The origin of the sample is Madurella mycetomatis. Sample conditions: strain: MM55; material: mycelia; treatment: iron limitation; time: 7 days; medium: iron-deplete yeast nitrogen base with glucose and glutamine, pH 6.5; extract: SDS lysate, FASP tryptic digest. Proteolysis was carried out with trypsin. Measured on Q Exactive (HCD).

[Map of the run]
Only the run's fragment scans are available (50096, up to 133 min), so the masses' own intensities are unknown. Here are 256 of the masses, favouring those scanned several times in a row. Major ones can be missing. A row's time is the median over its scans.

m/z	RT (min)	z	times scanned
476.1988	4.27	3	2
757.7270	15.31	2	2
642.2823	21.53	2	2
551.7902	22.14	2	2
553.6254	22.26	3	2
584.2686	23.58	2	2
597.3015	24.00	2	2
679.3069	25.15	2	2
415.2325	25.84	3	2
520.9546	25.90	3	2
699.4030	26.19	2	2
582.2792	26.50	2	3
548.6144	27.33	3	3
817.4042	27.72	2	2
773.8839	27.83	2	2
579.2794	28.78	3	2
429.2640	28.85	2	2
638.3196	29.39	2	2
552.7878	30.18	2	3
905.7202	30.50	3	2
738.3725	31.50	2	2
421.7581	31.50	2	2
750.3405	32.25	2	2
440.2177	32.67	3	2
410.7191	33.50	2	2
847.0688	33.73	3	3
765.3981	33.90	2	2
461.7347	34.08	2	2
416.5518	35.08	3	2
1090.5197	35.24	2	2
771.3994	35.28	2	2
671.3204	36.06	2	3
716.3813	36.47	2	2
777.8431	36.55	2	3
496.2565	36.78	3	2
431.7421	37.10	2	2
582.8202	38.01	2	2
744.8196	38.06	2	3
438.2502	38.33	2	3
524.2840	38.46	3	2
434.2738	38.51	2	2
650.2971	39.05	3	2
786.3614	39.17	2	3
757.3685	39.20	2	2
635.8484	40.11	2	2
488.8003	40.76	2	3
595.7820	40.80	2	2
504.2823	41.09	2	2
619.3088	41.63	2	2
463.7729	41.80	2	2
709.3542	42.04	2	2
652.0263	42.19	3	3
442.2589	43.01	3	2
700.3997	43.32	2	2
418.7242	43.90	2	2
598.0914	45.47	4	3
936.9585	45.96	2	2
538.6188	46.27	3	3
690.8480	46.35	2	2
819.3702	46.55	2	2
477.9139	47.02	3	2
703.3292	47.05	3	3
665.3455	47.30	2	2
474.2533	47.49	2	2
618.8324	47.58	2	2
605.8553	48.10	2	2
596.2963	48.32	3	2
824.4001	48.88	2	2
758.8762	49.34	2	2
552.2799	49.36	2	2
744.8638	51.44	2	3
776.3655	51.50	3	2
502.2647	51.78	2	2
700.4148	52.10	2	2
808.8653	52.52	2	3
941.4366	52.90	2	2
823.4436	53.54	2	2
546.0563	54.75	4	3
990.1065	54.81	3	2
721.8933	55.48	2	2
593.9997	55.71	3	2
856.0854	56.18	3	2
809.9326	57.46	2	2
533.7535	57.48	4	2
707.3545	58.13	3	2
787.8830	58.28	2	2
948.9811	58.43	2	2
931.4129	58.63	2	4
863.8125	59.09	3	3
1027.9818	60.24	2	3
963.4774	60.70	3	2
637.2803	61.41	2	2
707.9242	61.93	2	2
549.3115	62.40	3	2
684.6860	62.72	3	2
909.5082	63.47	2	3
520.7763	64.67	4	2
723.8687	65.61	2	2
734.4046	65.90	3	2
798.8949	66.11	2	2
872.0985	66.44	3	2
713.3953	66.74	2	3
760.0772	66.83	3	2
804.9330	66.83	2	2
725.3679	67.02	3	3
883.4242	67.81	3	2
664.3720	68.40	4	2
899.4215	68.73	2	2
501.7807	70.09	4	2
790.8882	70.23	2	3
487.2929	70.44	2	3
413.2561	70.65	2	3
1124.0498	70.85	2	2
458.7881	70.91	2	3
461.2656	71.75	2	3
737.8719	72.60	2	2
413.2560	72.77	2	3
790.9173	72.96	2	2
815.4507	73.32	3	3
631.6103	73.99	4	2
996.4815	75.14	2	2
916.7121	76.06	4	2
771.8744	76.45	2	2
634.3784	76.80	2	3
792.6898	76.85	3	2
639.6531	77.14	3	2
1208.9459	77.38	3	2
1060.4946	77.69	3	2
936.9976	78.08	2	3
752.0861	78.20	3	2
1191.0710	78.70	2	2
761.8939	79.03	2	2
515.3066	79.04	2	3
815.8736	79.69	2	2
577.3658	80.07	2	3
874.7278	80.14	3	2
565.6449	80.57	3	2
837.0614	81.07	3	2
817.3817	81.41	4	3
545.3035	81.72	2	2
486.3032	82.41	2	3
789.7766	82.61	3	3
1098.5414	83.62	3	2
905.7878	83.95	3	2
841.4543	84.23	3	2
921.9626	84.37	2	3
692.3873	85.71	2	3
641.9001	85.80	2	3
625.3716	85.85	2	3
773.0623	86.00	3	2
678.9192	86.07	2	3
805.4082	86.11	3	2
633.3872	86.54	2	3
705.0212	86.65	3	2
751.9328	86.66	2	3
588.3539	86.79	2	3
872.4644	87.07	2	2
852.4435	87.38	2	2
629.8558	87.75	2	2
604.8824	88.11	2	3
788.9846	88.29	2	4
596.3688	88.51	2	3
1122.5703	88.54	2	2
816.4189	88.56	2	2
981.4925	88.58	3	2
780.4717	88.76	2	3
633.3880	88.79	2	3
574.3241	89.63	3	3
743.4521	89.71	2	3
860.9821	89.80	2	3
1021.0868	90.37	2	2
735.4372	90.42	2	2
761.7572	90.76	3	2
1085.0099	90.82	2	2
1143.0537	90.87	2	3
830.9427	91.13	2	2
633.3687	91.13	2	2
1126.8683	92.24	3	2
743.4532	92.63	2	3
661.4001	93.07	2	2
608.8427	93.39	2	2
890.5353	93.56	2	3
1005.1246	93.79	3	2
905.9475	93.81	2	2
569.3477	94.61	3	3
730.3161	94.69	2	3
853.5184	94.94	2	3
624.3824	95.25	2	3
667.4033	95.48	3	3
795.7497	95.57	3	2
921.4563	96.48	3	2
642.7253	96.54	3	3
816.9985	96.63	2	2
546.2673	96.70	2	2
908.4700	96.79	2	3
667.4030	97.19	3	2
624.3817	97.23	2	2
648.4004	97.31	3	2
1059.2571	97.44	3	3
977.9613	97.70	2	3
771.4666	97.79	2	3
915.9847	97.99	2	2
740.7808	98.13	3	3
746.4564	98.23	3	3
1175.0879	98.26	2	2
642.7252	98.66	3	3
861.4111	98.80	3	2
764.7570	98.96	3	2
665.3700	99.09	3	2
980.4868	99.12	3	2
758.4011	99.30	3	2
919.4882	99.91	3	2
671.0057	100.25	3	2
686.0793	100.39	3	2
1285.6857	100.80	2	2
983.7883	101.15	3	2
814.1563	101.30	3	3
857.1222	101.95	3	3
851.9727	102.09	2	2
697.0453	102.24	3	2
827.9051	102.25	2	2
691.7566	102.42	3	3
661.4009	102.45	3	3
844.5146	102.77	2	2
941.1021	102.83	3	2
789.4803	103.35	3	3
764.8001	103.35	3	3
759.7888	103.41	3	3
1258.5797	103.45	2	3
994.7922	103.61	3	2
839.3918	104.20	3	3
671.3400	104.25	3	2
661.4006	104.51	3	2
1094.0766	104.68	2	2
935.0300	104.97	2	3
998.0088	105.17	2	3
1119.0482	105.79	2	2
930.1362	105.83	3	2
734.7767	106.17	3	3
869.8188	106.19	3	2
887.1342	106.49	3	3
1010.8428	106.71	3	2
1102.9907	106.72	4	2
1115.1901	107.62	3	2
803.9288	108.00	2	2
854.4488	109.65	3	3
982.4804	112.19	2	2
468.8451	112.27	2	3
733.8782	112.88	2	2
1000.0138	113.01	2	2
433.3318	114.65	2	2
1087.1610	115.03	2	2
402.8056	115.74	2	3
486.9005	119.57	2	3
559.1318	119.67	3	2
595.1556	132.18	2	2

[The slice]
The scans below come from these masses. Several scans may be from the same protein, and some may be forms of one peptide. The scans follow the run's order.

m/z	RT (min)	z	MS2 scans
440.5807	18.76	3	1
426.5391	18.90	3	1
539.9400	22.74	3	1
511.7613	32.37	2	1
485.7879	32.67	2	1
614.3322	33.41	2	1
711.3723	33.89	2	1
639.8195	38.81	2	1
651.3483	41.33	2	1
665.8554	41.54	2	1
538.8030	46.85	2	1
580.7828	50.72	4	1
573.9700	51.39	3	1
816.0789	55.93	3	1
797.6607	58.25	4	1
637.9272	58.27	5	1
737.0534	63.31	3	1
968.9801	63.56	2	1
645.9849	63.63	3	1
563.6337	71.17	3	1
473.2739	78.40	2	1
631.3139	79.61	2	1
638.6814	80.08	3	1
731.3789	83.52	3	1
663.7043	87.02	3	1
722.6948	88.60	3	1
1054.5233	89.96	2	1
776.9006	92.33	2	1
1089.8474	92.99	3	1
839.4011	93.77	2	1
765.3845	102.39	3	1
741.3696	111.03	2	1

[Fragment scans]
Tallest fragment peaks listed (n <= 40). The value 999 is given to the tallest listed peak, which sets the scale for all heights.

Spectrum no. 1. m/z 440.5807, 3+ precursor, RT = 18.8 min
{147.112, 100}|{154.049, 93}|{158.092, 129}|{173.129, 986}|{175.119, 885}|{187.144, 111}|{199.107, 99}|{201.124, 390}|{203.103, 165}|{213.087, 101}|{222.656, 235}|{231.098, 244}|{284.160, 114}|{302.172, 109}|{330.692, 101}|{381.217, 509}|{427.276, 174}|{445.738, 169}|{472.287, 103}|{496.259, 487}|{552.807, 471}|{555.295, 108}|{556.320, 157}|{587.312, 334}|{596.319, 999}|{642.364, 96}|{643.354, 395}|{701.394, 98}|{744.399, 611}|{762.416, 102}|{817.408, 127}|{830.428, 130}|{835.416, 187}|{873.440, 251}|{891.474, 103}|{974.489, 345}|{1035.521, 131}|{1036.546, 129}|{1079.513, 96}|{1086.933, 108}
Likeliest peptide: KSLTETSEIRR, confident
From: Fatty acid synthase subunit alpha (MMYC01_208575, A0A175W1B6)
Annotated peaks: 158.092 is y1-NH3, 173.129 is SL-CO internal, 175.119 is y1, 199.107 is b2-NH3, 201.124 is SL internal, 203.103 is TE-CO internal, 213.087 is TE-H2O internal, 222.656 is y3++, 231.098 is TE internal, 284.160 is SLT-H2O internal, 302.172 is SLT internal, 330.692 is y5++, 381.217 is y6++, 427.276 is y3-NH3, 445.738 is y7++, 496.259 is y8++, 552.807 is y9++, 556.320 is y4-NH3, 587.312 is y10-H2O++, 596.319 is y10++, 642.364 is y5-H2O, 643.354 is y5-NH3, 744.399 is y6-NH3, 873.440 is y7-NH3, 974.489 is y8-NH3

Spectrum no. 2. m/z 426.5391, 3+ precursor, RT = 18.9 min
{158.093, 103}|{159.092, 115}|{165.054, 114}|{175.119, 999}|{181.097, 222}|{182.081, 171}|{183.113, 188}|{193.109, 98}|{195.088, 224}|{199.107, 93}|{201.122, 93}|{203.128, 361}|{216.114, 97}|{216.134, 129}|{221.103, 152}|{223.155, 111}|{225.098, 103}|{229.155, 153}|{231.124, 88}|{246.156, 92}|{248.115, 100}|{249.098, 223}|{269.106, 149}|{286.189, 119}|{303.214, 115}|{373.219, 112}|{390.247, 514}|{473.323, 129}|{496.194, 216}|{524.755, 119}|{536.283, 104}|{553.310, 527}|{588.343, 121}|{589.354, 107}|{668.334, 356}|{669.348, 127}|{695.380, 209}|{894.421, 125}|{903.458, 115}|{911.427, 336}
Likeliest peptide: TQHGWDYSKR, confident
From: Fatty acid synthase subunit alpha (MMYC01_208575, A0A175W1B6)
Annotated peaks: 158.093 is y1-NH3, 159.092 is imm(W), 175.119 is y1, 195.088 is HG internal, 216.134 is SK internal, 286.189 is y2-NH3, 303.214 is y2, 373.219 is y3-NH3, 390.247 is y3, 496.194 is HGWD internal, 524.755 is y8++, 536.283 is y4-NH3, 553.310 is y4, 668.334 is y5

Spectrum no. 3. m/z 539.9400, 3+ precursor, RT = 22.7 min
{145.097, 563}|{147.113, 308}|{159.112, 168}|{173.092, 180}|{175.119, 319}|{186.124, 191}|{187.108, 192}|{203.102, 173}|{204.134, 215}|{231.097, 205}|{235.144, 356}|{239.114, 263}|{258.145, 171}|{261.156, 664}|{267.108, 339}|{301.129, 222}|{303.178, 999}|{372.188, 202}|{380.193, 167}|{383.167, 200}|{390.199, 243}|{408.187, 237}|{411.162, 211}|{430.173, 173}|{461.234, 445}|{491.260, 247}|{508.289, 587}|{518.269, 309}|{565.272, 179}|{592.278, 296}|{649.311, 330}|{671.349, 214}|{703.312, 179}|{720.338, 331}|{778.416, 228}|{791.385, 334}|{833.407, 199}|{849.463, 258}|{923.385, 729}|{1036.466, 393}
Likeliest peptide: KLEHYVQQMAEGGK, confident
From: Fatty acid synthase subunit alpha (MMYC01_208575, A0A175W1B6)
Annotated peaks: 147.113 is y1, 186.124 is y2-H2O, 187.108 is y2-NH3, 204.134 is y2, 261.156 is y3, 372.188 is y4-H2O, 380.193 is LEH internal, 390.199 is y4, 430.173 is EHY internal, 461.234 is y5, 491.260 is b4-NH3, 508.289 is b4, 592.278 is y6, 671.349 is b5, 703.312 is y7-NH3, 720.338 is y7

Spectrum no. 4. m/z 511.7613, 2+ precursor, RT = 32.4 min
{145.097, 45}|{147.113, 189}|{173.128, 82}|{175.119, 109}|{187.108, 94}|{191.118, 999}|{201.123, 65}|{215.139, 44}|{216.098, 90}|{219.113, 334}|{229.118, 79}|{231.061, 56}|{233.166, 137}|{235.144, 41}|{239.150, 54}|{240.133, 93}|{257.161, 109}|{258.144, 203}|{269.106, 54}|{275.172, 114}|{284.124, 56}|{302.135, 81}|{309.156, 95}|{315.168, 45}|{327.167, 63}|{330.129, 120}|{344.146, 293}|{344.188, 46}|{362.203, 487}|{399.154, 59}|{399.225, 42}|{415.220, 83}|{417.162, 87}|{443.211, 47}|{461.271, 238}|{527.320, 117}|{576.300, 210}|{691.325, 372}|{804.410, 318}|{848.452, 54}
Likeliest peptide: AFLDDVSQK, confident
From: Fatty acid synthase subunit alpha (MMYC01_208575, A0A175W1B6)
Annotated peaks: 147.113 is y1, 187.108 is VS internal, 191.118 is a2, 201.123 is LD-CO internal, 216.098 is SQ internal, 219.113 is b2, 229.118 is LD internal, 231.061 is DD internal, 257.161 is y2-H2O, 258.144 is y2-NH3, 275.172 is y2, 284.124 is DVS-H2O internal, 302.135 is DVS internal, 315.168 is VSQ internal, 330.129 is DDV internal, 344.146 is LDD internal, 362.203 is y3, 417.162 is DDVS internal, 443.211 is LDDV internal, 461.271 is y4, 576.300 is y5, 691.325 is y6, 804.410 is y7

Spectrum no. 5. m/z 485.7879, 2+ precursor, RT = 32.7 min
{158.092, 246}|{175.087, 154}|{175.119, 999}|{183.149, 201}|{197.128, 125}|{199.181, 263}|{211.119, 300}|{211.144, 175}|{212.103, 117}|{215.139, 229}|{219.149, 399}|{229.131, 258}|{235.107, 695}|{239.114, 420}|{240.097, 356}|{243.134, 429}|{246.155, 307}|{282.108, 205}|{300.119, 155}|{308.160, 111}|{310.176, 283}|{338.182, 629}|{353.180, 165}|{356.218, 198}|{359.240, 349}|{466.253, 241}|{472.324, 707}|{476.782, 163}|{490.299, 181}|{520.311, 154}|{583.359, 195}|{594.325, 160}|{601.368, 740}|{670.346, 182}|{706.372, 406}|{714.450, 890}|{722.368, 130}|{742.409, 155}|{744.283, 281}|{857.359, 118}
Likeliest peptide: QQLELIAR, confident
From: Fatty acid synthase subunit alpha (MMYC01_208575, A0A175W1B6)
Annotated peaks: 158.092 is y1-NH3, 175.119 is y1, 215.139 is LE-CO internal, 229.131 is a2, 239.114 is b2-H2O, 240.097 is b2-NH3, 243.134 is LE internal, 246.155 is y2, 353.180 is b3-NH3, 356.218 is LEL internal, 359.240 is y3, 472.324 is y4, 476.782 is p-H2O++, 583.359 is y5-H2O, 594.325 is b5-H2O, 601.368 is y5, 714.450 is y6

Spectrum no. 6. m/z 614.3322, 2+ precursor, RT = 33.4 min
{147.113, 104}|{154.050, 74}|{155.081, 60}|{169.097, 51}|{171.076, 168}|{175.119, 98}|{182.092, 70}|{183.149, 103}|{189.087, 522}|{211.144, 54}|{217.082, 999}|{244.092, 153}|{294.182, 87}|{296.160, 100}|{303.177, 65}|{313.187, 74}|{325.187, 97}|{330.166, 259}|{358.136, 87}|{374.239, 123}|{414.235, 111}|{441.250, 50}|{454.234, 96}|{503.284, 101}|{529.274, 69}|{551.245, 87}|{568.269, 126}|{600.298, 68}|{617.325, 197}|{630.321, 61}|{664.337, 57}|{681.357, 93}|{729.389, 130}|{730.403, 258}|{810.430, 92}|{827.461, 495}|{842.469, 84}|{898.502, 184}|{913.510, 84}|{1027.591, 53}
Likeliest peptide: SEIAPLNENLK, confident
From: Fatty acid synthase subunit alpha (MMYC01_208575, A0A175W1B6)
Annotated peaks: 147.113 is y1, 169.097 is AP internal, 183.149 is PL-CO internal, 189.087 is a2, 211.144 is PL internal, 217.082 is b2, 244.092 is NE internal, 325.187 is PLN internal, 330.166 is b3, 358.136 is NEN internal, 374.239 is y3, 414.235 is y7++, 503.284 is y4, 568.269 is PLNEN internal, 600.298 is y5-NH3, 617.325 is y5, 681.357 is PLNENL internal, 730.403 is y6, 810.430 is y7-NH3, 827.461 is y7, 898.502 is y8

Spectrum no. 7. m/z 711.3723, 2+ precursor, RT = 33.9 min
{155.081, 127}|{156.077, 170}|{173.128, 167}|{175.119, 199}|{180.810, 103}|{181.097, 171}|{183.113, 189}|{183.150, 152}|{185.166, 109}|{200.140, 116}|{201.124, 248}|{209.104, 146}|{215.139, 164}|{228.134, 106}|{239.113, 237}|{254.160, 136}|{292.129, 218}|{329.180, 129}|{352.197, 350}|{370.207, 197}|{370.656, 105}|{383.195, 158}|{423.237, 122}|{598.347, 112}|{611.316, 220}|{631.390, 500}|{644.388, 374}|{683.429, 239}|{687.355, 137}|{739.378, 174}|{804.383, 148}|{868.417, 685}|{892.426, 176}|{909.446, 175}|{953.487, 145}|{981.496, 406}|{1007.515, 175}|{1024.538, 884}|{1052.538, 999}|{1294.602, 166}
Likeliest peptide: RPEVEQELAHTL, confident
From: Fatty acid synthase subunit alpha (MMYC01_208575, A0A175W1B6)
Annotated peaks: 215.139 is y2-H2O, 254.160 is b2, 352.197 is y3-H2O, 370.207 is y3, 423.237 is y4-H2O, 611.316 is b5, 739.378 is b6, 868.417 is b7, 981.496 is b8, 1024.538 is a9, 1052.538 is b9

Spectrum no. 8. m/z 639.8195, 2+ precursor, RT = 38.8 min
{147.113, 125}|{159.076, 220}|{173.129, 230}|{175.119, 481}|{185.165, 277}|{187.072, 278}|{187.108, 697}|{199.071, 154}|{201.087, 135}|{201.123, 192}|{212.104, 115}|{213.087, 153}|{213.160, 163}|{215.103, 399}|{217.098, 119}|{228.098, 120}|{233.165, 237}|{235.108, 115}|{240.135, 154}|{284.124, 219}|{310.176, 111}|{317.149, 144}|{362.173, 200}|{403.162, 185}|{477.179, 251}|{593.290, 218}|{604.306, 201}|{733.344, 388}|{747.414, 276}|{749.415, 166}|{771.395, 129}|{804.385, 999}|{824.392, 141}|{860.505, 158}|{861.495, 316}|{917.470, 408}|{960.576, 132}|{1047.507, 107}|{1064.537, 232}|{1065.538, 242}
Likeliest peptide: DVFLAEQTAER, confident
From: Fatty acid synthase subunit alpha (MMYC01_208575, A0A175W1B6)
Annotated peaks: 175.119 is y1, 187.108 is a2, 201.087 is AE internal, 215.103 is b2, 362.173 is b3, 604.306 is y5, 733.344 is y6, 804.385 is y7, 917.470 is y8, 1047.507 is y9-NH3, 1064.537 is y9, 1065.538 is y9 13C

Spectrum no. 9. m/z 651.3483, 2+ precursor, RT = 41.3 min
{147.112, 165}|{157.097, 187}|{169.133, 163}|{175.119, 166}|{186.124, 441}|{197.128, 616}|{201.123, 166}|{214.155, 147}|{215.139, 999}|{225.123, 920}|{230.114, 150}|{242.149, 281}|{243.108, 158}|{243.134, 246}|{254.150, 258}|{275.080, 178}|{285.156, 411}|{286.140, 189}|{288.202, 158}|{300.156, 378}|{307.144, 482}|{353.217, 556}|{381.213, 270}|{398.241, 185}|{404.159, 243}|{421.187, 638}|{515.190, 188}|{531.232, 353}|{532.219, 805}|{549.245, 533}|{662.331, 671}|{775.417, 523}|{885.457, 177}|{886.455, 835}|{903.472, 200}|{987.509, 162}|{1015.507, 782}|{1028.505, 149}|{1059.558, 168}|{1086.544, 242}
Likeliest peptide: ELGVQLIQNC[Carbamidomethyl]K, confident
From: Fatty acid synthase subunit alpha (MMYC01_208575, A0A175W1B6)
Annotated peaks: 147.112 is y1, 157.097 is GV internal, 214.155 is QL-CO internal, 215.139 is a2, 225.123 is b2-H2O, 242.149 is QL internal, 243.108 is QN internal, 243.134 is b2, 275.080 is NC[Carbamidomethyl] internal, 285.156 is GVQ internal, 300.156 is b3, 307.144 is y2, 381.213 is b4-H2O, 398.241 is LGVQ internal, 404.159 is y3-NH3, 421.187 is y3, 531.232 is y4-H2O, 532.219 is y4-NH3, 549.245 is y4, 662.331 is y5, 775.417 is y6, 886.455 is y7-NH3, 903.472 is y7, 1059.558 is y9

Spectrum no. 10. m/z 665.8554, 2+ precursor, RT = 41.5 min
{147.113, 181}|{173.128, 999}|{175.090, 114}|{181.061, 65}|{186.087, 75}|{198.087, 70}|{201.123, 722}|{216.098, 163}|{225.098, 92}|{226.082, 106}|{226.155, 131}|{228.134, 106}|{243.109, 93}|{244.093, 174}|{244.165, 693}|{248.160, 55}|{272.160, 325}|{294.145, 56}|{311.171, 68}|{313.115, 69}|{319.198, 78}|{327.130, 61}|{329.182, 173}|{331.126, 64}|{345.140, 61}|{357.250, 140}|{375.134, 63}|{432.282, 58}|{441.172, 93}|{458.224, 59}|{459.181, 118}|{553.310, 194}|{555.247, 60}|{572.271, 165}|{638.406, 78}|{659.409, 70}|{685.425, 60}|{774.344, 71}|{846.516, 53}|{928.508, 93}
Likeliest peptide: SLAMNESQIIPK, confident
From: Fatty acid synthase subunit alpha (MMYC01_208575, A0A175W1B6)
Annotated peaks: 147.113 is y1, 173.128 is a2, 198.087 is SQ-H2O internal, 201.123 is b2, 216.098 is SQ internal, 226.082 is NE-H2O internal, 226.155 is y2-H2O, 244.093 is NE internal, 244.165 is y2, 272.160 is b3, 311.171 is SQI-H2O internal, 313.115 is NES-H2O internal, 327.130 is ESQ-H2O internal, 329.182 is SQI internal, 331.126 is NES internal, 345.140 is ESQ internal, 357.250 is y3, 375.134 is MNE internal, 458.224 is ESQI internal, 459.181 is NESQ internal, 685.425 is y6, 928.508 is y8

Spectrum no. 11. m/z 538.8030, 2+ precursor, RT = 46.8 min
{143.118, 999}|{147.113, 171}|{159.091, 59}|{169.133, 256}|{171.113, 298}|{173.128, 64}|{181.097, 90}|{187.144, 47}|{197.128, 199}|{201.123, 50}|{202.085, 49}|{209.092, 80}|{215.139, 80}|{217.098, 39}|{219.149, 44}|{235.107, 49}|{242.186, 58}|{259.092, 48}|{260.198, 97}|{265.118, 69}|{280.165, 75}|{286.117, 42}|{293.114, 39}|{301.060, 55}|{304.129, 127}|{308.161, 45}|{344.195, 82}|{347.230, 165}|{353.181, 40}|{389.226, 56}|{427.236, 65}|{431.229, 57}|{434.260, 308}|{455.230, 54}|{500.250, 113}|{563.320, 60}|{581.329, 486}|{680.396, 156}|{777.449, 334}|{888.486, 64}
Likeliest peptide: GIEPVFSSLK, confident
From: Fatty acid synthase subunit alpha (MMYC01_208575, A0A175W1B6)
Annotated peaks: 143.118 is a2, 147.113 is y1, 169.133 is PV-CO internal, 171.113 is b2, 173.128 is SL-CO internal, 197.128 is PV internal, 201.123 is SL internal, 217.098 is FS-H2O internal, 235.107 is FS internal, 242.186 is y2-H2O, 260.198 is y2, 344.195 is PVF internal, 347.230 is y3, 389.226 is y7++, 431.229 is PVFS internal, 434.260 is y4, 563.320 is y5-H2O, 581.329 is y5, 680.396 is y6, 777.449 is y7, 888.486 is y8-H2O

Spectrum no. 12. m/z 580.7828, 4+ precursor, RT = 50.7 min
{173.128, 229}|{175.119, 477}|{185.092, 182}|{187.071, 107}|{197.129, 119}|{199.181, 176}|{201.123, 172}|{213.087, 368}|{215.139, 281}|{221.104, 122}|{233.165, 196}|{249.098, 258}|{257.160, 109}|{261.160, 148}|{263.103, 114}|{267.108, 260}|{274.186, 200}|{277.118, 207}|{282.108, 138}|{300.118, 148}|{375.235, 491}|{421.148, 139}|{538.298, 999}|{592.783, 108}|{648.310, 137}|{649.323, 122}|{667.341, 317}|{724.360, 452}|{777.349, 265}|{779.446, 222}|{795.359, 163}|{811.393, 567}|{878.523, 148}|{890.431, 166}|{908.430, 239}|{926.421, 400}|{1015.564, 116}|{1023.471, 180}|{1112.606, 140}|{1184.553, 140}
Likeliest peptide: EHGDKVEIFEIPDSGEYTVR, confident
From: Fatty acid synthase subunit alpha (MMYC01_208575, A0A175W1B6)
Annotated peaks: 173.128 is TV-CO internal, 175.119 is y1, 185.092 is PD-CO internal, 187.071 is GE internal, 201.123 is TV internal, 213.087 is PD internal, 233.165 is IF-CO internal, 249.098 is b2-H2O, 257.160 is y2-NH3, 261.160 is IF internal, 267.108 is b2, 274.186 is y2, 277.118 is FE internal, 282.108 is PDS-H2O internal, 300.118 is PDS internal, 375.235 is y3, 421.148 is b4-H2O, 538.298 is y4, 592.783 is b10++, 648.310 is b6-H2O, 649.323 is b11++, 667.341 is y5, 724.360 is y6, 777.349 is b7-H2O, 795.359 is b7, 811.393 is y7, 890.431 is b8-H2O, 926.421 is y8, 1023.471 is y9, 1184.553 is b10

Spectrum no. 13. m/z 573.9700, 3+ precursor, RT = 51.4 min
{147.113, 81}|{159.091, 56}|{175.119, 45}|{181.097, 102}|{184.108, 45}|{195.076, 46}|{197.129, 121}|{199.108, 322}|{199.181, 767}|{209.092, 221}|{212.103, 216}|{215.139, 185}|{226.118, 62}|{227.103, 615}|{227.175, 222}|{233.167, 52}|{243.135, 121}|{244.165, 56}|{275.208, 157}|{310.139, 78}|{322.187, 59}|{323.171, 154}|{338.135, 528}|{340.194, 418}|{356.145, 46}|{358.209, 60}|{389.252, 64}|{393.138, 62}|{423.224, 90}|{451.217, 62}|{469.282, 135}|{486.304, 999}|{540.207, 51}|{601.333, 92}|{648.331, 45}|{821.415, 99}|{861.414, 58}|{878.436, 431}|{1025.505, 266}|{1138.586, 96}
Likeliest peptide: LIEPELFGGYDPNKK, confident
From: Fatty acid synthase subunit alpha (MMYC01_208575, A0A175W1B6)
Annotated peaks: 147.113 is y1, 184.108 is PN-CO internal, 199.108 is EP-CO internal, 199.181 is a2, 209.092 is EP-H2O internal, 212.103 is PN internal, 215.139 is IE-CO internal, 227.103 is EP internal, 227.175 is b2, 243.135 is IE internal, 275.208 is y2, 338.135 is EPE-H2O internal, 356.145 is EPE internal, 389.252 is y3, 393.138 is GGYD internal, 469.282 is y4-NH3, 486.304 is y4, 601.333 is y5, 821.415 is y7, 861.414 is y8-NH3, 878.436 is y8, 1025.505 is y9, 1138.586 is y10

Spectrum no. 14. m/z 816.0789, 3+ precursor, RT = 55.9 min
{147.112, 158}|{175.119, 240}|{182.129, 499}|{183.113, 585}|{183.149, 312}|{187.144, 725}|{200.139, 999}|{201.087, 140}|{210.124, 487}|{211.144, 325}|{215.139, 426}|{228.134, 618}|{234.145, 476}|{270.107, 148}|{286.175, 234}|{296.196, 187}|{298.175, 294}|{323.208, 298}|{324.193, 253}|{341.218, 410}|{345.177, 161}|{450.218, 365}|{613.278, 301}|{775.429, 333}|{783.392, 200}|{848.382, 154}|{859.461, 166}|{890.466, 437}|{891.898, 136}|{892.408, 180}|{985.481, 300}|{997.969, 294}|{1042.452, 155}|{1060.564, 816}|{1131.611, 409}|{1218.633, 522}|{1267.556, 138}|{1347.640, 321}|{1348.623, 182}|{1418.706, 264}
Likeliest peptide: QVILPLSPNHGTFGSDGLYSESK, fairly confident
From: Fatty acid synthase subunit alpha (MMYC01_208575, A0A175W1B6)
Annotated peaks: 147.112 is y1, 200.139 is a2, 210.124 is b2-H2O, 228.134 is b2, 234.145 is y2, 298.175 is PLS internal, 323.208 is b3-H2O, 324.193 is b3-NH3, 341.218 is b3, 345.177 is y3-H2O, 450.218 is y4, 613.278 is y5, 783.392 is y7, 848.382 is y16++, 891.898 is y17++

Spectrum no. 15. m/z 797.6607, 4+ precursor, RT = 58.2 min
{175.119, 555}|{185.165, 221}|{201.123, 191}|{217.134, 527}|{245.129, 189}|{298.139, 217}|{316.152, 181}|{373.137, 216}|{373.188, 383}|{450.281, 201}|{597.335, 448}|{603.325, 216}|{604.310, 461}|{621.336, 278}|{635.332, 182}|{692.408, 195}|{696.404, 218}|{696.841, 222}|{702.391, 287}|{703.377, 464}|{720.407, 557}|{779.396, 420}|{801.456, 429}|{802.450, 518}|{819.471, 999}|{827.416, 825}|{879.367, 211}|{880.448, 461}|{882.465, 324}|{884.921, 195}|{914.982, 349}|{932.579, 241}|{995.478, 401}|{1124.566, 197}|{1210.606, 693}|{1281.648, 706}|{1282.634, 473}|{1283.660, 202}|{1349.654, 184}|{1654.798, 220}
Likeliest peptide: QLLHEVVIQEDLDPFQASKDTAEEFKR picked at isotope +2, fairly confident
From: Fatty acid synthase subunit alpha (MMYC01_208575, A0A175W1B6)
Annotated peaks: 175.119 is y1, 217.134 is y3-NH3++, 245.129 is PF internal, 373.137 is QED internal, 373.188 is PFQ internal, 450.281 is y3, 603.325 is b5-H2O, 604.310 is b5-NH3, 621.336 is b5, 692.408 is a6, 696.841 is y12-NH3++, 702.391 is b6-H2O, 703.377 is b6-NH3, 720.407 is b6, 779.396 is y6, 801.456 is b7-H2O, 802.450 is b7-NH3, 819.471 is b7, 827.416 is y14++, 880.448 is y7, 884.921 is y15++, 995.478 is y8, 1210.606 is y10, 1281.648 is y11

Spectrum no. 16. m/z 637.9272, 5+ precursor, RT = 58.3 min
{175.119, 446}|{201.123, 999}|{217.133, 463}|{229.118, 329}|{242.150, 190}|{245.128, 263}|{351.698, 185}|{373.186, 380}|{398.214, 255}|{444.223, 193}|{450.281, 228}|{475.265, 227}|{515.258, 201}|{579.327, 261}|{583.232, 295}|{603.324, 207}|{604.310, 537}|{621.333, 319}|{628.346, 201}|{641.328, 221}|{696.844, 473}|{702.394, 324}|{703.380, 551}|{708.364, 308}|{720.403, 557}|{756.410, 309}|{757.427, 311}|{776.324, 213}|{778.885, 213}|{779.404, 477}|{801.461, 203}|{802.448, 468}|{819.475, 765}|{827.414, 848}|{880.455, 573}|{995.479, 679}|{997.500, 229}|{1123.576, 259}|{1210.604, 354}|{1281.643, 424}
Likeliest peptide: QLLHEVVIQEDLDPFQASKDTAEEFKR, confident
From: Fatty acid synthase subunit alpha (MMYC01_208575, A0A175W1B6)
Annotated peaks: 175.119 is y1, 201.123 is EV-CO internal, 217.133 is y3-NH3++, 229.118 is EV internal, 242.150 is b2, 245.128 is PF internal, 351.698 is b6-H2O++, 373.186 is PFQ internal, 444.223 is PFQA internal, 450.281 is y3, 475.265 is b4-NH3, 579.327 is y4, 603.324 is b5-H2O, 604.310 is b5-NH3, 621.333 is b5, 641.328 is y11++, 696.844 is y12-NH3++, 702.394 is b6-H2O, 703.380 is b6-NH3, 708.364 is y5, 720.403 is b6, 778.885 is y13++, 779.404 is y6, 801.461 is b7-H2O, 802.448 is b7-NH3, 819.475 is b7, 827.414 is y14++, 880.455 is y7, 995.479 is y8, 1123.576 is y9, 1210.604 is y10, 1281.643 is y11

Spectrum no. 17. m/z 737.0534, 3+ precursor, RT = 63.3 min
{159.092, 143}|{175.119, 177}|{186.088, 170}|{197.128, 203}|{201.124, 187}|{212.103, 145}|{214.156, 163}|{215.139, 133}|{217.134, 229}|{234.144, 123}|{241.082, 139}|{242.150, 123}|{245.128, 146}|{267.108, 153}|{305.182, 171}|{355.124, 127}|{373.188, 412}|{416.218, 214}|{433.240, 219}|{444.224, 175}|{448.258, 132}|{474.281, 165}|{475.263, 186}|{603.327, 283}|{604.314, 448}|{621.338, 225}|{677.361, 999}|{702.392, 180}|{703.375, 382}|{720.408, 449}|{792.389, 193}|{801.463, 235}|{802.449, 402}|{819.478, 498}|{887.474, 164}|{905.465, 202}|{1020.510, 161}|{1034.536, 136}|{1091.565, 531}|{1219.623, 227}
Against scan 16, the neutral mass is about 976.46 Da lighter. Recurring here: that scan's b2, b5, b6 and b7. Moved by the same mass: scan 16's y10 to 234.144 (y2 here), y11 to 305.182 (y3 here).
Likeliest peptide: QLLHEVVIQEDLDPFQASK, confident
From: Fatty acid synthase subunit alpha (MMYC01_208575, A0A175W1B6)
Annotated peaks: 214.156 is a2, 217.134 is PF-CO internal, 234.144 is y2, 242.150 is b2, 245.128 is PF internal, 267.108 is HE internal, 305.182 is y3, 373.188 is PFQ internal, 416.218 is y4-NH3, 433.240 is y4, 444.224 is PFQA internal, 474.281 is b4-H2O, 475.263 is b4-NH3, 603.327 is b5-H2O, 604.314 is b5-NH3, 621.338 is b5, 677.361 is y6, 702.392 is b6-H2O, 703.375 is b6-NH3, 720.408 is b6, 792.389 is y7, 801.463 is b7-H2O, 802.449 is b7-NH3, 819.478 is b7, 887.474 is y8-H2O, 905.465 is y8, 1020.510 is y9

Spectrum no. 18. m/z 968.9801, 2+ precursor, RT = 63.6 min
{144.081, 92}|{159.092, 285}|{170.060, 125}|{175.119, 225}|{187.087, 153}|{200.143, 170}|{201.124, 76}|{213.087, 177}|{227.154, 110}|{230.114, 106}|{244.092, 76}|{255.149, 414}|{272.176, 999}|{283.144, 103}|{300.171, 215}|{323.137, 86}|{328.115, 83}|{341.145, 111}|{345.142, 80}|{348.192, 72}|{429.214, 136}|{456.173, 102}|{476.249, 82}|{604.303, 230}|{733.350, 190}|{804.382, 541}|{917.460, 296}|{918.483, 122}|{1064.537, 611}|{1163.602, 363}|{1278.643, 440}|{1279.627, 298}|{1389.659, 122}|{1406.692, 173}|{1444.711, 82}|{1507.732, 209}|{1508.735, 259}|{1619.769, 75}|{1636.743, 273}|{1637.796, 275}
Likeliest peptide: WIETQDVFLAEQTAER picked at isotope +1, confident
From: Fatty acid synthase subunit alpha (MMYC01_208575, A0A175W1B6)
Annotated peaks: 159.092 is imm(W), 175.119 is y1, 230.114 is TQ internal, 244.092 is QD internal, 272.176 is a2, 300.171 is b2, 345.142 is TQD internal, 429.214 is b3, 476.249 is y4, 604.303 is y5, 733.350 is y6, 804.382 is y7, 917.460 is y8, 1064.537 is y9, 1163.602 is y10, 1278.643 is y11, 1389.659 is y12-NH3, 1406.692 is y12, 1507.732 is y13, 1508.735 is y13 13C, 1619.769 is y14-NH3

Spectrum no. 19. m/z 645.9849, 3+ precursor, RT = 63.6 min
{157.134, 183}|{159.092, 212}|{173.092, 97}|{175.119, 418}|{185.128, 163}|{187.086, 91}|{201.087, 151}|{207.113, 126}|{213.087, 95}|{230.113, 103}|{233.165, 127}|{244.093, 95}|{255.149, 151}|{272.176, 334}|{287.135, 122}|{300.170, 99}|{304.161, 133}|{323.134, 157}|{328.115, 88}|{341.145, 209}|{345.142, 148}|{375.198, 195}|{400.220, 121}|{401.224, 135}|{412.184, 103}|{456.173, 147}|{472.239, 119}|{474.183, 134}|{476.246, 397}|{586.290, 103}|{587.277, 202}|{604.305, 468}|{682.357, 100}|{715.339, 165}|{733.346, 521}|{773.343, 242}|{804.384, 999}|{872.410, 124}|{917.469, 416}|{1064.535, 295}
Against scan 8, the neutral mass is about 657.31 Da heavier. Shared peaks include that scan's y1, y5, y6, y7, y8 and y9. Shifted by that mass: that scan's b2 to 872.410 (b7 here).
Likeliest peptide: WIETQDVFLAEQTAER, confident
From: Fatty acid synthase subunit alpha (MMYC01_208575, A0A175W1B6)
Annotated peaks: 157.134 is LA-CO internal, 159.092 is imm(W), 173.092 is TA internal, 175.119 is y1, 185.128 is LA internal, 201.087 is AE internal, 230.113 is y4-NH3++, 244.093 is QD internal, 272.176 is a2, 287.135 is y2-NH3, 300.170 is b2, 304.161 is y2, 345.142 is TQD internal, 375.198 is y3, 472.239 is IETQ internal, 474.183 is ETQD internal, 476.246 is y4, 586.290 is y5-H2O, 587.277 is y5-NH3, 604.305 is y5, 715.339 is y6-H2O, 733.346 is y6, 773.343 is b6, 804.384 is y7, 872.410 is b7, 917.469 is y8, 1064.535 is y9

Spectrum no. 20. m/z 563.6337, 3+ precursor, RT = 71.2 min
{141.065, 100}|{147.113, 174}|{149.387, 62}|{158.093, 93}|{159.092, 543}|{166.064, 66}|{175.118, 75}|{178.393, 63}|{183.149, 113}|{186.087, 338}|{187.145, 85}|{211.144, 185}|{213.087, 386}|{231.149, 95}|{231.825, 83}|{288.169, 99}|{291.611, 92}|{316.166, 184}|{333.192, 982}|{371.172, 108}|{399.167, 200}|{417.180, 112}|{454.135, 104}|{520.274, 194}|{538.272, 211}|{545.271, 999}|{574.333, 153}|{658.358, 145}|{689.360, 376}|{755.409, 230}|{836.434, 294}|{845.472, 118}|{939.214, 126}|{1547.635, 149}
Likeliest peptide: ANIKFDFPPLPDWK picked at isotope +1, confident
From: Fatty acid synthase subunit alpha (MMYC01_208575, A0A175W1B6)
Annotated peaks: 147.113 is y1, 158.093 is a2, 159.092 is imm(W), 183.149 is PL-CO internal, 186.087 is b2, 211.144 is PL internal, 213.087 is PD internal, 316.166 is y2-NH3, 333.192 is y2, 399.167 is PDW internal, 520.274 is PPLPD internal, 545.271 is y4, 574.333 is b5, 658.358 is y5, 689.360 is b6, 755.409 is y6, 836.434 is b7

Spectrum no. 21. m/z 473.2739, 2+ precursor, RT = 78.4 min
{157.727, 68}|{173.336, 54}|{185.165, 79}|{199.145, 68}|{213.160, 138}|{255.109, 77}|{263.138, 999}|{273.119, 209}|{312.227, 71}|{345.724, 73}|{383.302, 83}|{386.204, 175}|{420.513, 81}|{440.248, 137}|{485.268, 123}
Likeliest peptide: GSQLVVVPF, confident
From: Fatty acid synthase subunit alpha (MMYC01_208575, A0A175W1B6)
Annotated peaks: 185.165 is LV-CO internal, 199.145 is VV internal, 213.160 is LV internal, 255.109 is b3-H2O, 263.138 is y2, 273.119 is b3, 312.227 is LVV internal, 386.204 is b4, 485.268 is b5

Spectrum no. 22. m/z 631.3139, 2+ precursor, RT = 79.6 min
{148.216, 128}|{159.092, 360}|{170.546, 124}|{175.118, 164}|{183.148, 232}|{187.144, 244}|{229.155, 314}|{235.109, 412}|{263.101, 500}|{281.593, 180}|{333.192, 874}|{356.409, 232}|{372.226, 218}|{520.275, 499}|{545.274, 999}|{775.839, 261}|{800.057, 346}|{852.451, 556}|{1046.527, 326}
Likeliest peptide: FDFPPLPDWK, fairly confident
From: Fatty acid synthase subunit alpha (MMYC01_208575, A0A175W1B6)
Annotated peaks: 159.092 is imm(W), 235.109 is a2, 263.101 is b2, 333.192 is y2, 520.275 is PPLPD internal, 545.274 is y4, 852.451 is y7

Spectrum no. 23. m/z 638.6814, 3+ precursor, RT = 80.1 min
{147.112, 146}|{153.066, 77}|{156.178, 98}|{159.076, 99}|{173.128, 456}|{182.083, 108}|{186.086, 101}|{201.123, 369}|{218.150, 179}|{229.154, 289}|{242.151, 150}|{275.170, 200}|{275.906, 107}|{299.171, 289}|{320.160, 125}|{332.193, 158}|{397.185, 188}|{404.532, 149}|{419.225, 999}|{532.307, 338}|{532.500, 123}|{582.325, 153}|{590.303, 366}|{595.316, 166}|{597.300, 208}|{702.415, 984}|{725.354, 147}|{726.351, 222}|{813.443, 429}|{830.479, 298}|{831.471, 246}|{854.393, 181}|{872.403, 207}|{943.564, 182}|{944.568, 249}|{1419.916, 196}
Likeliest peptide: TGAGAGSIGAEVLQGLISGGAK, confident
From: Fatty acid synthase subunit alpha (MMYC01_208575, A0A175W1B6)
Annotated peaks: 147.112 is y1, 159.076 is b2, 186.086 is QG internal, 201.123 is y2-NH3, 218.150 is y2, 242.151 is LQ internal, 275.170 is y3, 299.171 is LQG internal, 332.193 is y4, 397.185 is b6-H2O, 419.225 is y5, 532.307 is y6, 597.300 is b8-H2O, 702.415 is y8, 725.354 is b10-H2O, 813.443 is y9-NH3, 830.479 is y9, 854.393 is b11-H2O, 872.403 is b11, 943.564 is y10

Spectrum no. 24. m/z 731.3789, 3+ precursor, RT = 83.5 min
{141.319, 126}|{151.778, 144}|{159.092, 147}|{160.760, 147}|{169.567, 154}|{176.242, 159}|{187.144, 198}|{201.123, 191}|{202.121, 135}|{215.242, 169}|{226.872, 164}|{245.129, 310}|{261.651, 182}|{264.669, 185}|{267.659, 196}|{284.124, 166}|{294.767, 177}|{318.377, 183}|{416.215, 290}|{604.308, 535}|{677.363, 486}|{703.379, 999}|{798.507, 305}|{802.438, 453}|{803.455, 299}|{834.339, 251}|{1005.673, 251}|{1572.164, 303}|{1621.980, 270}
Against scan 17, this peptide measures about 17.02 Da lighter. Shared peaks include scan 17's y6. Shifted by that mass: scan 17's b5 to 604.308, b6 to 703.379, b7 to 802.438.
Likeliest peptide: [Gln->pyro-Glu]-QLLHEVVIQEDLDPFQASK, tentative
From: Fatty acid synthase subunit alpha (MMYC01_208575, A0A175W1B6), if the peptide is right
Annotated peaks: 416.215 is y4-NH3, 604.308 is b5, 677.363 is y6, 703.379 is b6, 802.438 is b7

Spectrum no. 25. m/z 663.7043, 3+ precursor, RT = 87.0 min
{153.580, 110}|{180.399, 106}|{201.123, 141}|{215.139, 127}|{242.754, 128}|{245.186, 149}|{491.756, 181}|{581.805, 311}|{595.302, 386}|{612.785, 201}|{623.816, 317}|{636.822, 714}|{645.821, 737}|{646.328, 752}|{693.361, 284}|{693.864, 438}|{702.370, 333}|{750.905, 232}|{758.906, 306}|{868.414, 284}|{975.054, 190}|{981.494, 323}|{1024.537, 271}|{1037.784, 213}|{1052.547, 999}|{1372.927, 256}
Compared with scan 7, the neutral mass is about 567.36 Da heavier. Shared peaks include scan 7's b7, b8 and b9.
Likeliest peptide: RPEVEQELAHTLLVELL, confident
From: Fatty acid synthase subunit alpha (MMYC01_208575, A0A175W1B6)
Annotated peaks: 215.139 is TL internal, 245.186 is y2, 595.302 is b10++, 636.822 is b11-H2O++, 645.821 is b11++, 646.328 is b11++ 13C, 693.361 is b12-H2O++, 693.864 is b12-NH3++, 702.370 is b12++, 758.906 is b13++, 868.414 is b7, 981.494 is b8, 1024.537 is a9, 1052.547 is b9

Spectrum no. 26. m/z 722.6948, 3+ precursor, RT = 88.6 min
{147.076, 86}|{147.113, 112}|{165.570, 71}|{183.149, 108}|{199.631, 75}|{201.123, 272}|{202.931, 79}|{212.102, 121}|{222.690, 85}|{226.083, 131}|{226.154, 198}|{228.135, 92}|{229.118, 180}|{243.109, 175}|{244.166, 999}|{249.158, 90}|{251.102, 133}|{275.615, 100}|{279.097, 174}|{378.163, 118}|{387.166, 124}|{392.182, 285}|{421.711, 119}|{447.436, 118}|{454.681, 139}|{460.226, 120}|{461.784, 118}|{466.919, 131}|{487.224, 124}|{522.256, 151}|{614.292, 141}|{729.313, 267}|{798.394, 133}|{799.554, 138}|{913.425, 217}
Likeliest peptide: NQGSVQDINALIDYIYDPK, confident
From: Fatty acid synthase subunit alpha (MMYC01_208575, A0A175W1B6)
Annotated peaks: 147.113 is y1, 201.123 is DI-CO internal, 226.083 is b2-NH3, 226.154 is y2-H2O, 228.135 is VQ internal, 229.118 is DI internal, 243.109 is b2, 244.166 is y2, 251.102 is DY-CO internal, 279.097 is DY internal, 387.166 is b4, 392.182 is IDY internal, 522.256 is y4, 614.292 is b6, 729.313 is b7, 798.394 is y6, 913.425 is y7

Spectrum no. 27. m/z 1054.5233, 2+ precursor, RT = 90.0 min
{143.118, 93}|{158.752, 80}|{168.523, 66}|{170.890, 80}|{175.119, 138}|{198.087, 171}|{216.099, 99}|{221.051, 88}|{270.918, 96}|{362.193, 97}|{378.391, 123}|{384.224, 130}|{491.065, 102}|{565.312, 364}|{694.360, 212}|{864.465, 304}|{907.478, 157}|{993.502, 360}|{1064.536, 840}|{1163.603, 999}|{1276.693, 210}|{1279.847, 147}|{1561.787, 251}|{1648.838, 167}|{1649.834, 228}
Likeliest peptide: GTGLMSGNNIVAEAVESFGVR, confident
From: Fatty acid synthase subunit alpha (MMYC01_208575, A0A175W1B6)
Annotated peaks: 175.119 is y1, 198.087 is b3-H2O, 216.099 is b3, 565.312 is y5, 694.360 is y6, 864.465 is y8, 993.502 is y9, 1064.536 is y10, 1163.603 is y11, 1276.693 is y12, 1561.787 is y15, 1648.838 is y16, 1649.834 is y16 13C

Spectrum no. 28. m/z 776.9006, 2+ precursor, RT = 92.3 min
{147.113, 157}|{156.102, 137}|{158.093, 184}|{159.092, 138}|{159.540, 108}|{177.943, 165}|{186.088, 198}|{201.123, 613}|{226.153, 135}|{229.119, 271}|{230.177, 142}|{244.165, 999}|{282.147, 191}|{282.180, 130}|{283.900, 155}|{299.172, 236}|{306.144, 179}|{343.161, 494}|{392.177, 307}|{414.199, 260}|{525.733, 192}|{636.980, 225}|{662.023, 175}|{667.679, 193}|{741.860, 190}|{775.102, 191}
Likeliest peptide: DINALIDYIYDPK, leaning
From: Fatty acid synthase subunit alpha (MMYC01_208575, A0A175W1B6), if the peptide is right
Annotated peaks: 147.113 is y1, 158.093 is NA-CO internal, 186.088 is NA internal, 201.123 is a2, 226.153 is y2-H2O, 229.119 is b2, 244.165 is y2, 299.172 is INA internal, 343.161 is b3, 414.199 is b4

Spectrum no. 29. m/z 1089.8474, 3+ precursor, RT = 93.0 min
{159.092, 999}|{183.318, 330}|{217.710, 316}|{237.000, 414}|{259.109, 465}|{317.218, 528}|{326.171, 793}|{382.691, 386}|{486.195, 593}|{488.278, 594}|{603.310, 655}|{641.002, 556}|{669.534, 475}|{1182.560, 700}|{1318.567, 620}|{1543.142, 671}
Likeliest peptide: EFGSTPEKPEDTPLDELGAAMQATFDGNLGK picked at isotope +2, tentative
From: Fatty acid synthase subunit alpha (MMYC01_208575, A0A175W1B6), if the peptide is right
Annotated peaks: 259.109 is b2-H2O, 317.218 is y3, 326.171 is PLD internal, 488.278 is y5, 603.310 is y6, 1318.567 is b12

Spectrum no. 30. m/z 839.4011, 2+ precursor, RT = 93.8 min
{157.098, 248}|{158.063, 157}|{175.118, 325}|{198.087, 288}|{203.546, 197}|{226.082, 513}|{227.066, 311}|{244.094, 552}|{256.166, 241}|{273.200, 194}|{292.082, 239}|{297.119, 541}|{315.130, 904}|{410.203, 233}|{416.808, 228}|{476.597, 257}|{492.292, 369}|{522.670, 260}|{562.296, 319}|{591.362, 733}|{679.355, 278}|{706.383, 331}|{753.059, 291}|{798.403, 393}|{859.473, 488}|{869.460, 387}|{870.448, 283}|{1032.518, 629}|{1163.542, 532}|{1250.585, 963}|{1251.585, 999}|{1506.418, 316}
Likeliest peptide: QDALSMYYDVIFGR, confident
From: Fatty acid synthase subunit alpha (MMYC01_208575, A0A175W1B6)
Annotated peaks: 175.118 is y1, 226.082 is b2-H2O, 227.066 is b2-NH3, 244.094 is b2, 297.119 is b3-H2O, 315.130 is b3, 410.203 is b4-H2O, 492.292 is y4, 591.362 is y5, 706.383 is y6, 869.460 is y7, 1032.518 is y8, 1163.542 is y9, 1250.585 is y10, 1251.585 is y10 13C

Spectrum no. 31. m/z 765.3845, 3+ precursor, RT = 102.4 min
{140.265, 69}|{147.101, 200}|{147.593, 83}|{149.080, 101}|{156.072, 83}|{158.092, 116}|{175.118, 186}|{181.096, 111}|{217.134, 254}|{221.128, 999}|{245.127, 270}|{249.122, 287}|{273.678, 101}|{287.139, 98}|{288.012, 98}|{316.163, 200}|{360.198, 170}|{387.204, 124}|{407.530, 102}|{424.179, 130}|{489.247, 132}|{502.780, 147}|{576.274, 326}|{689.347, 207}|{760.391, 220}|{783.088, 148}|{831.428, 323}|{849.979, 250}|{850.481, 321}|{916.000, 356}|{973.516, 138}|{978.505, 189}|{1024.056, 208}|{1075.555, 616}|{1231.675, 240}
Likeliest peptide: SGLGWDLDYIVPFAAISEQGR, fairly confident
From: Fatty acid synthase subunit alpha (MMYC01_208575, A0A175W1B6)
Annotated peaks: 158.092 is y1-NH3, 175.118 is y1, 245.127 is y4++, 316.163 is PFA internal, 360.198 is y3, 387.204 is PFAA internal, 489.247 is y4, 576.274 is y5, 689.347 is y6, 760.391 is y7, 831.428 is y8, 978.505 is y9, 1075.555 is y10

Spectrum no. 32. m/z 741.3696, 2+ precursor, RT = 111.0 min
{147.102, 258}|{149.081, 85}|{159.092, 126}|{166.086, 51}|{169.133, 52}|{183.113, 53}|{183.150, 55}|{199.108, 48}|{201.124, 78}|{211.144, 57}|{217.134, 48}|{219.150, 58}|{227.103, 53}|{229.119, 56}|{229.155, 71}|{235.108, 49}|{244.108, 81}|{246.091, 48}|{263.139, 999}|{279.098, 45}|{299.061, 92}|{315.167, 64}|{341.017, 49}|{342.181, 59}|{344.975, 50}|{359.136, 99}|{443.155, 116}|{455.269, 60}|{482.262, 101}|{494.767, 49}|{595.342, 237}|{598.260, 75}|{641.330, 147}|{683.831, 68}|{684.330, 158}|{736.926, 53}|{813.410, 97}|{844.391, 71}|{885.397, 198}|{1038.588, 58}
Likeliest peptide: SGLGWDLDYIVPF, leaning
From: Fatty acid synthase subunit alpha (MMYC01_208575, A0A175W1B6), if the peptide is right
Annotated peaks: 159.092 is imm(W), 166.086 is y1, 263.139 is y2, 315.167 is b4, 359.136 is GWD internal, 598.260 is b6-H2O, 844.391 is b8

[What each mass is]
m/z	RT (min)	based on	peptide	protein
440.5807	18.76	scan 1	KSLTETSEIRR	Fatty acid synthase subunit alpha (A0A175W1B6)
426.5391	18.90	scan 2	TQHGWDYSKR	Fatty acid synthase subunit alpha (A0A175W1B6)
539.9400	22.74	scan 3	KLEHYVQQMAEGGK	Fatty acid synthase subunit alpha (A0A175W1B6)
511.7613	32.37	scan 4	AFLDDVSQK	Fatty acid synthase subunit alpha (A0A175W1B6)
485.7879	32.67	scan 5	QQLELIAR	Fatty acid synthase subunit alpha (A0A175W1B6)
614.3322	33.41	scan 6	SEIAPLNENLK	Fatty acid synthase subunit alpha (A0A175W1B6)
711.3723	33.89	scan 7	RPEVEQELAHTL	Fatty acid synthase subunit alpha (A0A175W1B6)
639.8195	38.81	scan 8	DVFLAEQTAER	Fatty acid synthase subunit alpha (A0A175W1B6)
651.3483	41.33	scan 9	ELGVQLIQNC[Carbamidomethyl]K	Fatty acid synthase subunit alpha (A0A175W1B6)
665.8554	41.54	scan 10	SLAMNESQIIPK	Fatty acid synthase subunit alpha (A0A175W1B6)
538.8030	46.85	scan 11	GIEPVFSSLK	Fatty acid synthase subunit alpha (A0A175W1B6)
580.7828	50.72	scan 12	EHGDKVEIFEIPDSGEYTVR	Fatty acid synthase subunit alpha (A0A175W1B6)
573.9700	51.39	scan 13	LIEPELFGGYDPNKK	Fatty acid synthase subunit alpha (A0A175W1B6)
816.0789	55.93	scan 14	QVILPLSPNHGTFGSDGLYSESK	Fatty acid synthase subunit alpha (A0A175W1B6)
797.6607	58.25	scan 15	QLLHEVVIQEDLDPFQASKDTAEEFKR picked at isotope +2	Fatty acid synthase subunit alpha (A0A175W1B6)
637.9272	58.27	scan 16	QLLHEVVIQEDLDPFQASKDTAEEFKR	Fatty acid synthase subunit alpha (A0A175W1B6)
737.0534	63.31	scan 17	QLLHEVVIQEDLDPFQASK	Fatty acid synthase subunit alpha (A0A175W1B6)
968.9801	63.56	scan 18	WIETQDVFLAEQTAER picked at isotope +1	Fatty acid synthase subunit alpha (A0A175W1B6)
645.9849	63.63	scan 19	WIETQDVFLAEQTAER	Fatty acid synthase subunit alpha (A0A175W1B6)
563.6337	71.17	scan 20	ANIKFDFPPLPDWK picked at isotope +1	Fatty acid synthase subunit alpha (A0A175W1B6)
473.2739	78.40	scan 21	GSQLVVVPF	Fatty acid synthase subunit alpha (A0A175W1B6)
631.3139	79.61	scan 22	FDFPPLPDWK	Fatty acid synthase subunit alpha (A0A175W1B6)
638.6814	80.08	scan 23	TGAGAGSIGAEVLQGLISGGAK	Fatty acid synthase subunit alpha (A0A175W1B6)
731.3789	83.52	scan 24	[Gln->pyro-Glu]-QLLHEVVIQEDLDPFQASK (uncertain)	Fatty acid synthase subunit alpha (A0A175W1B6), if the peptide is right
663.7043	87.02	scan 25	RPEVEQELAHTLLVELL	Fatty acid synthase subunit alpha (A0A175W1B6)
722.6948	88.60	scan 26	NQGSVQDINALIDYIYDPK	Fatty acid synthase subunit alpha (A0A175W1B6)
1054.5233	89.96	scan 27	GTGLMSGNNIVAEAVESFGVR	Fatty acid synthase subunit alpha (A0A175W1B6)
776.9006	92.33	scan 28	DINALIDYIYDPK (uncertain)	Fatty acid synthase subunit alpha (A0A175W1B6), if the peptide is right
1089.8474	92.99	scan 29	EFGSTPEKPEDTPLDELGAAMQATFDGNLGK picked at isotope +2 (uncertain)	Fatty acid synthase subunit alpha (A0A175W1B6), if the peptide is right
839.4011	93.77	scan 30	QDALSMYYDVIFGR	Fatty acid synthase subunit alpha (A0A175W1B6)
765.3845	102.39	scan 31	SGLGWDLDYIVPFAAISEQGR	Fatty acid synthase subunit alpha (A0A175W1B6)
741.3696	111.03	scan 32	SGLGWDLDYIVPF (uncertain)	Fatty acid synthase subunit alpha (A0A175W1B6), if the peptide is right

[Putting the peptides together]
- Scans 1, 2, 3, 4, 5, 6, 7, 8, 9, 10, 11, 12, 13, 14, 15, 16, 17, 18, 19, 20, 21, 22, 23, 25, 26, 27, 30 and 31: 26 peptides of Fatty acid synthase subunit alpha (MMYC01_208575, A0A175W1B6). These scans cover residues 2-18, 28-43, 282-290, 335-342, 383-392, 405-418, 465-475, 515-528, 573-584, 614-623, 650-671, 698-746, 788-810, 841-861, 912-922, 953-977 and 1072-1133 of its 1862 residues. Scans 24, 28, 29 and 32 may belong here too.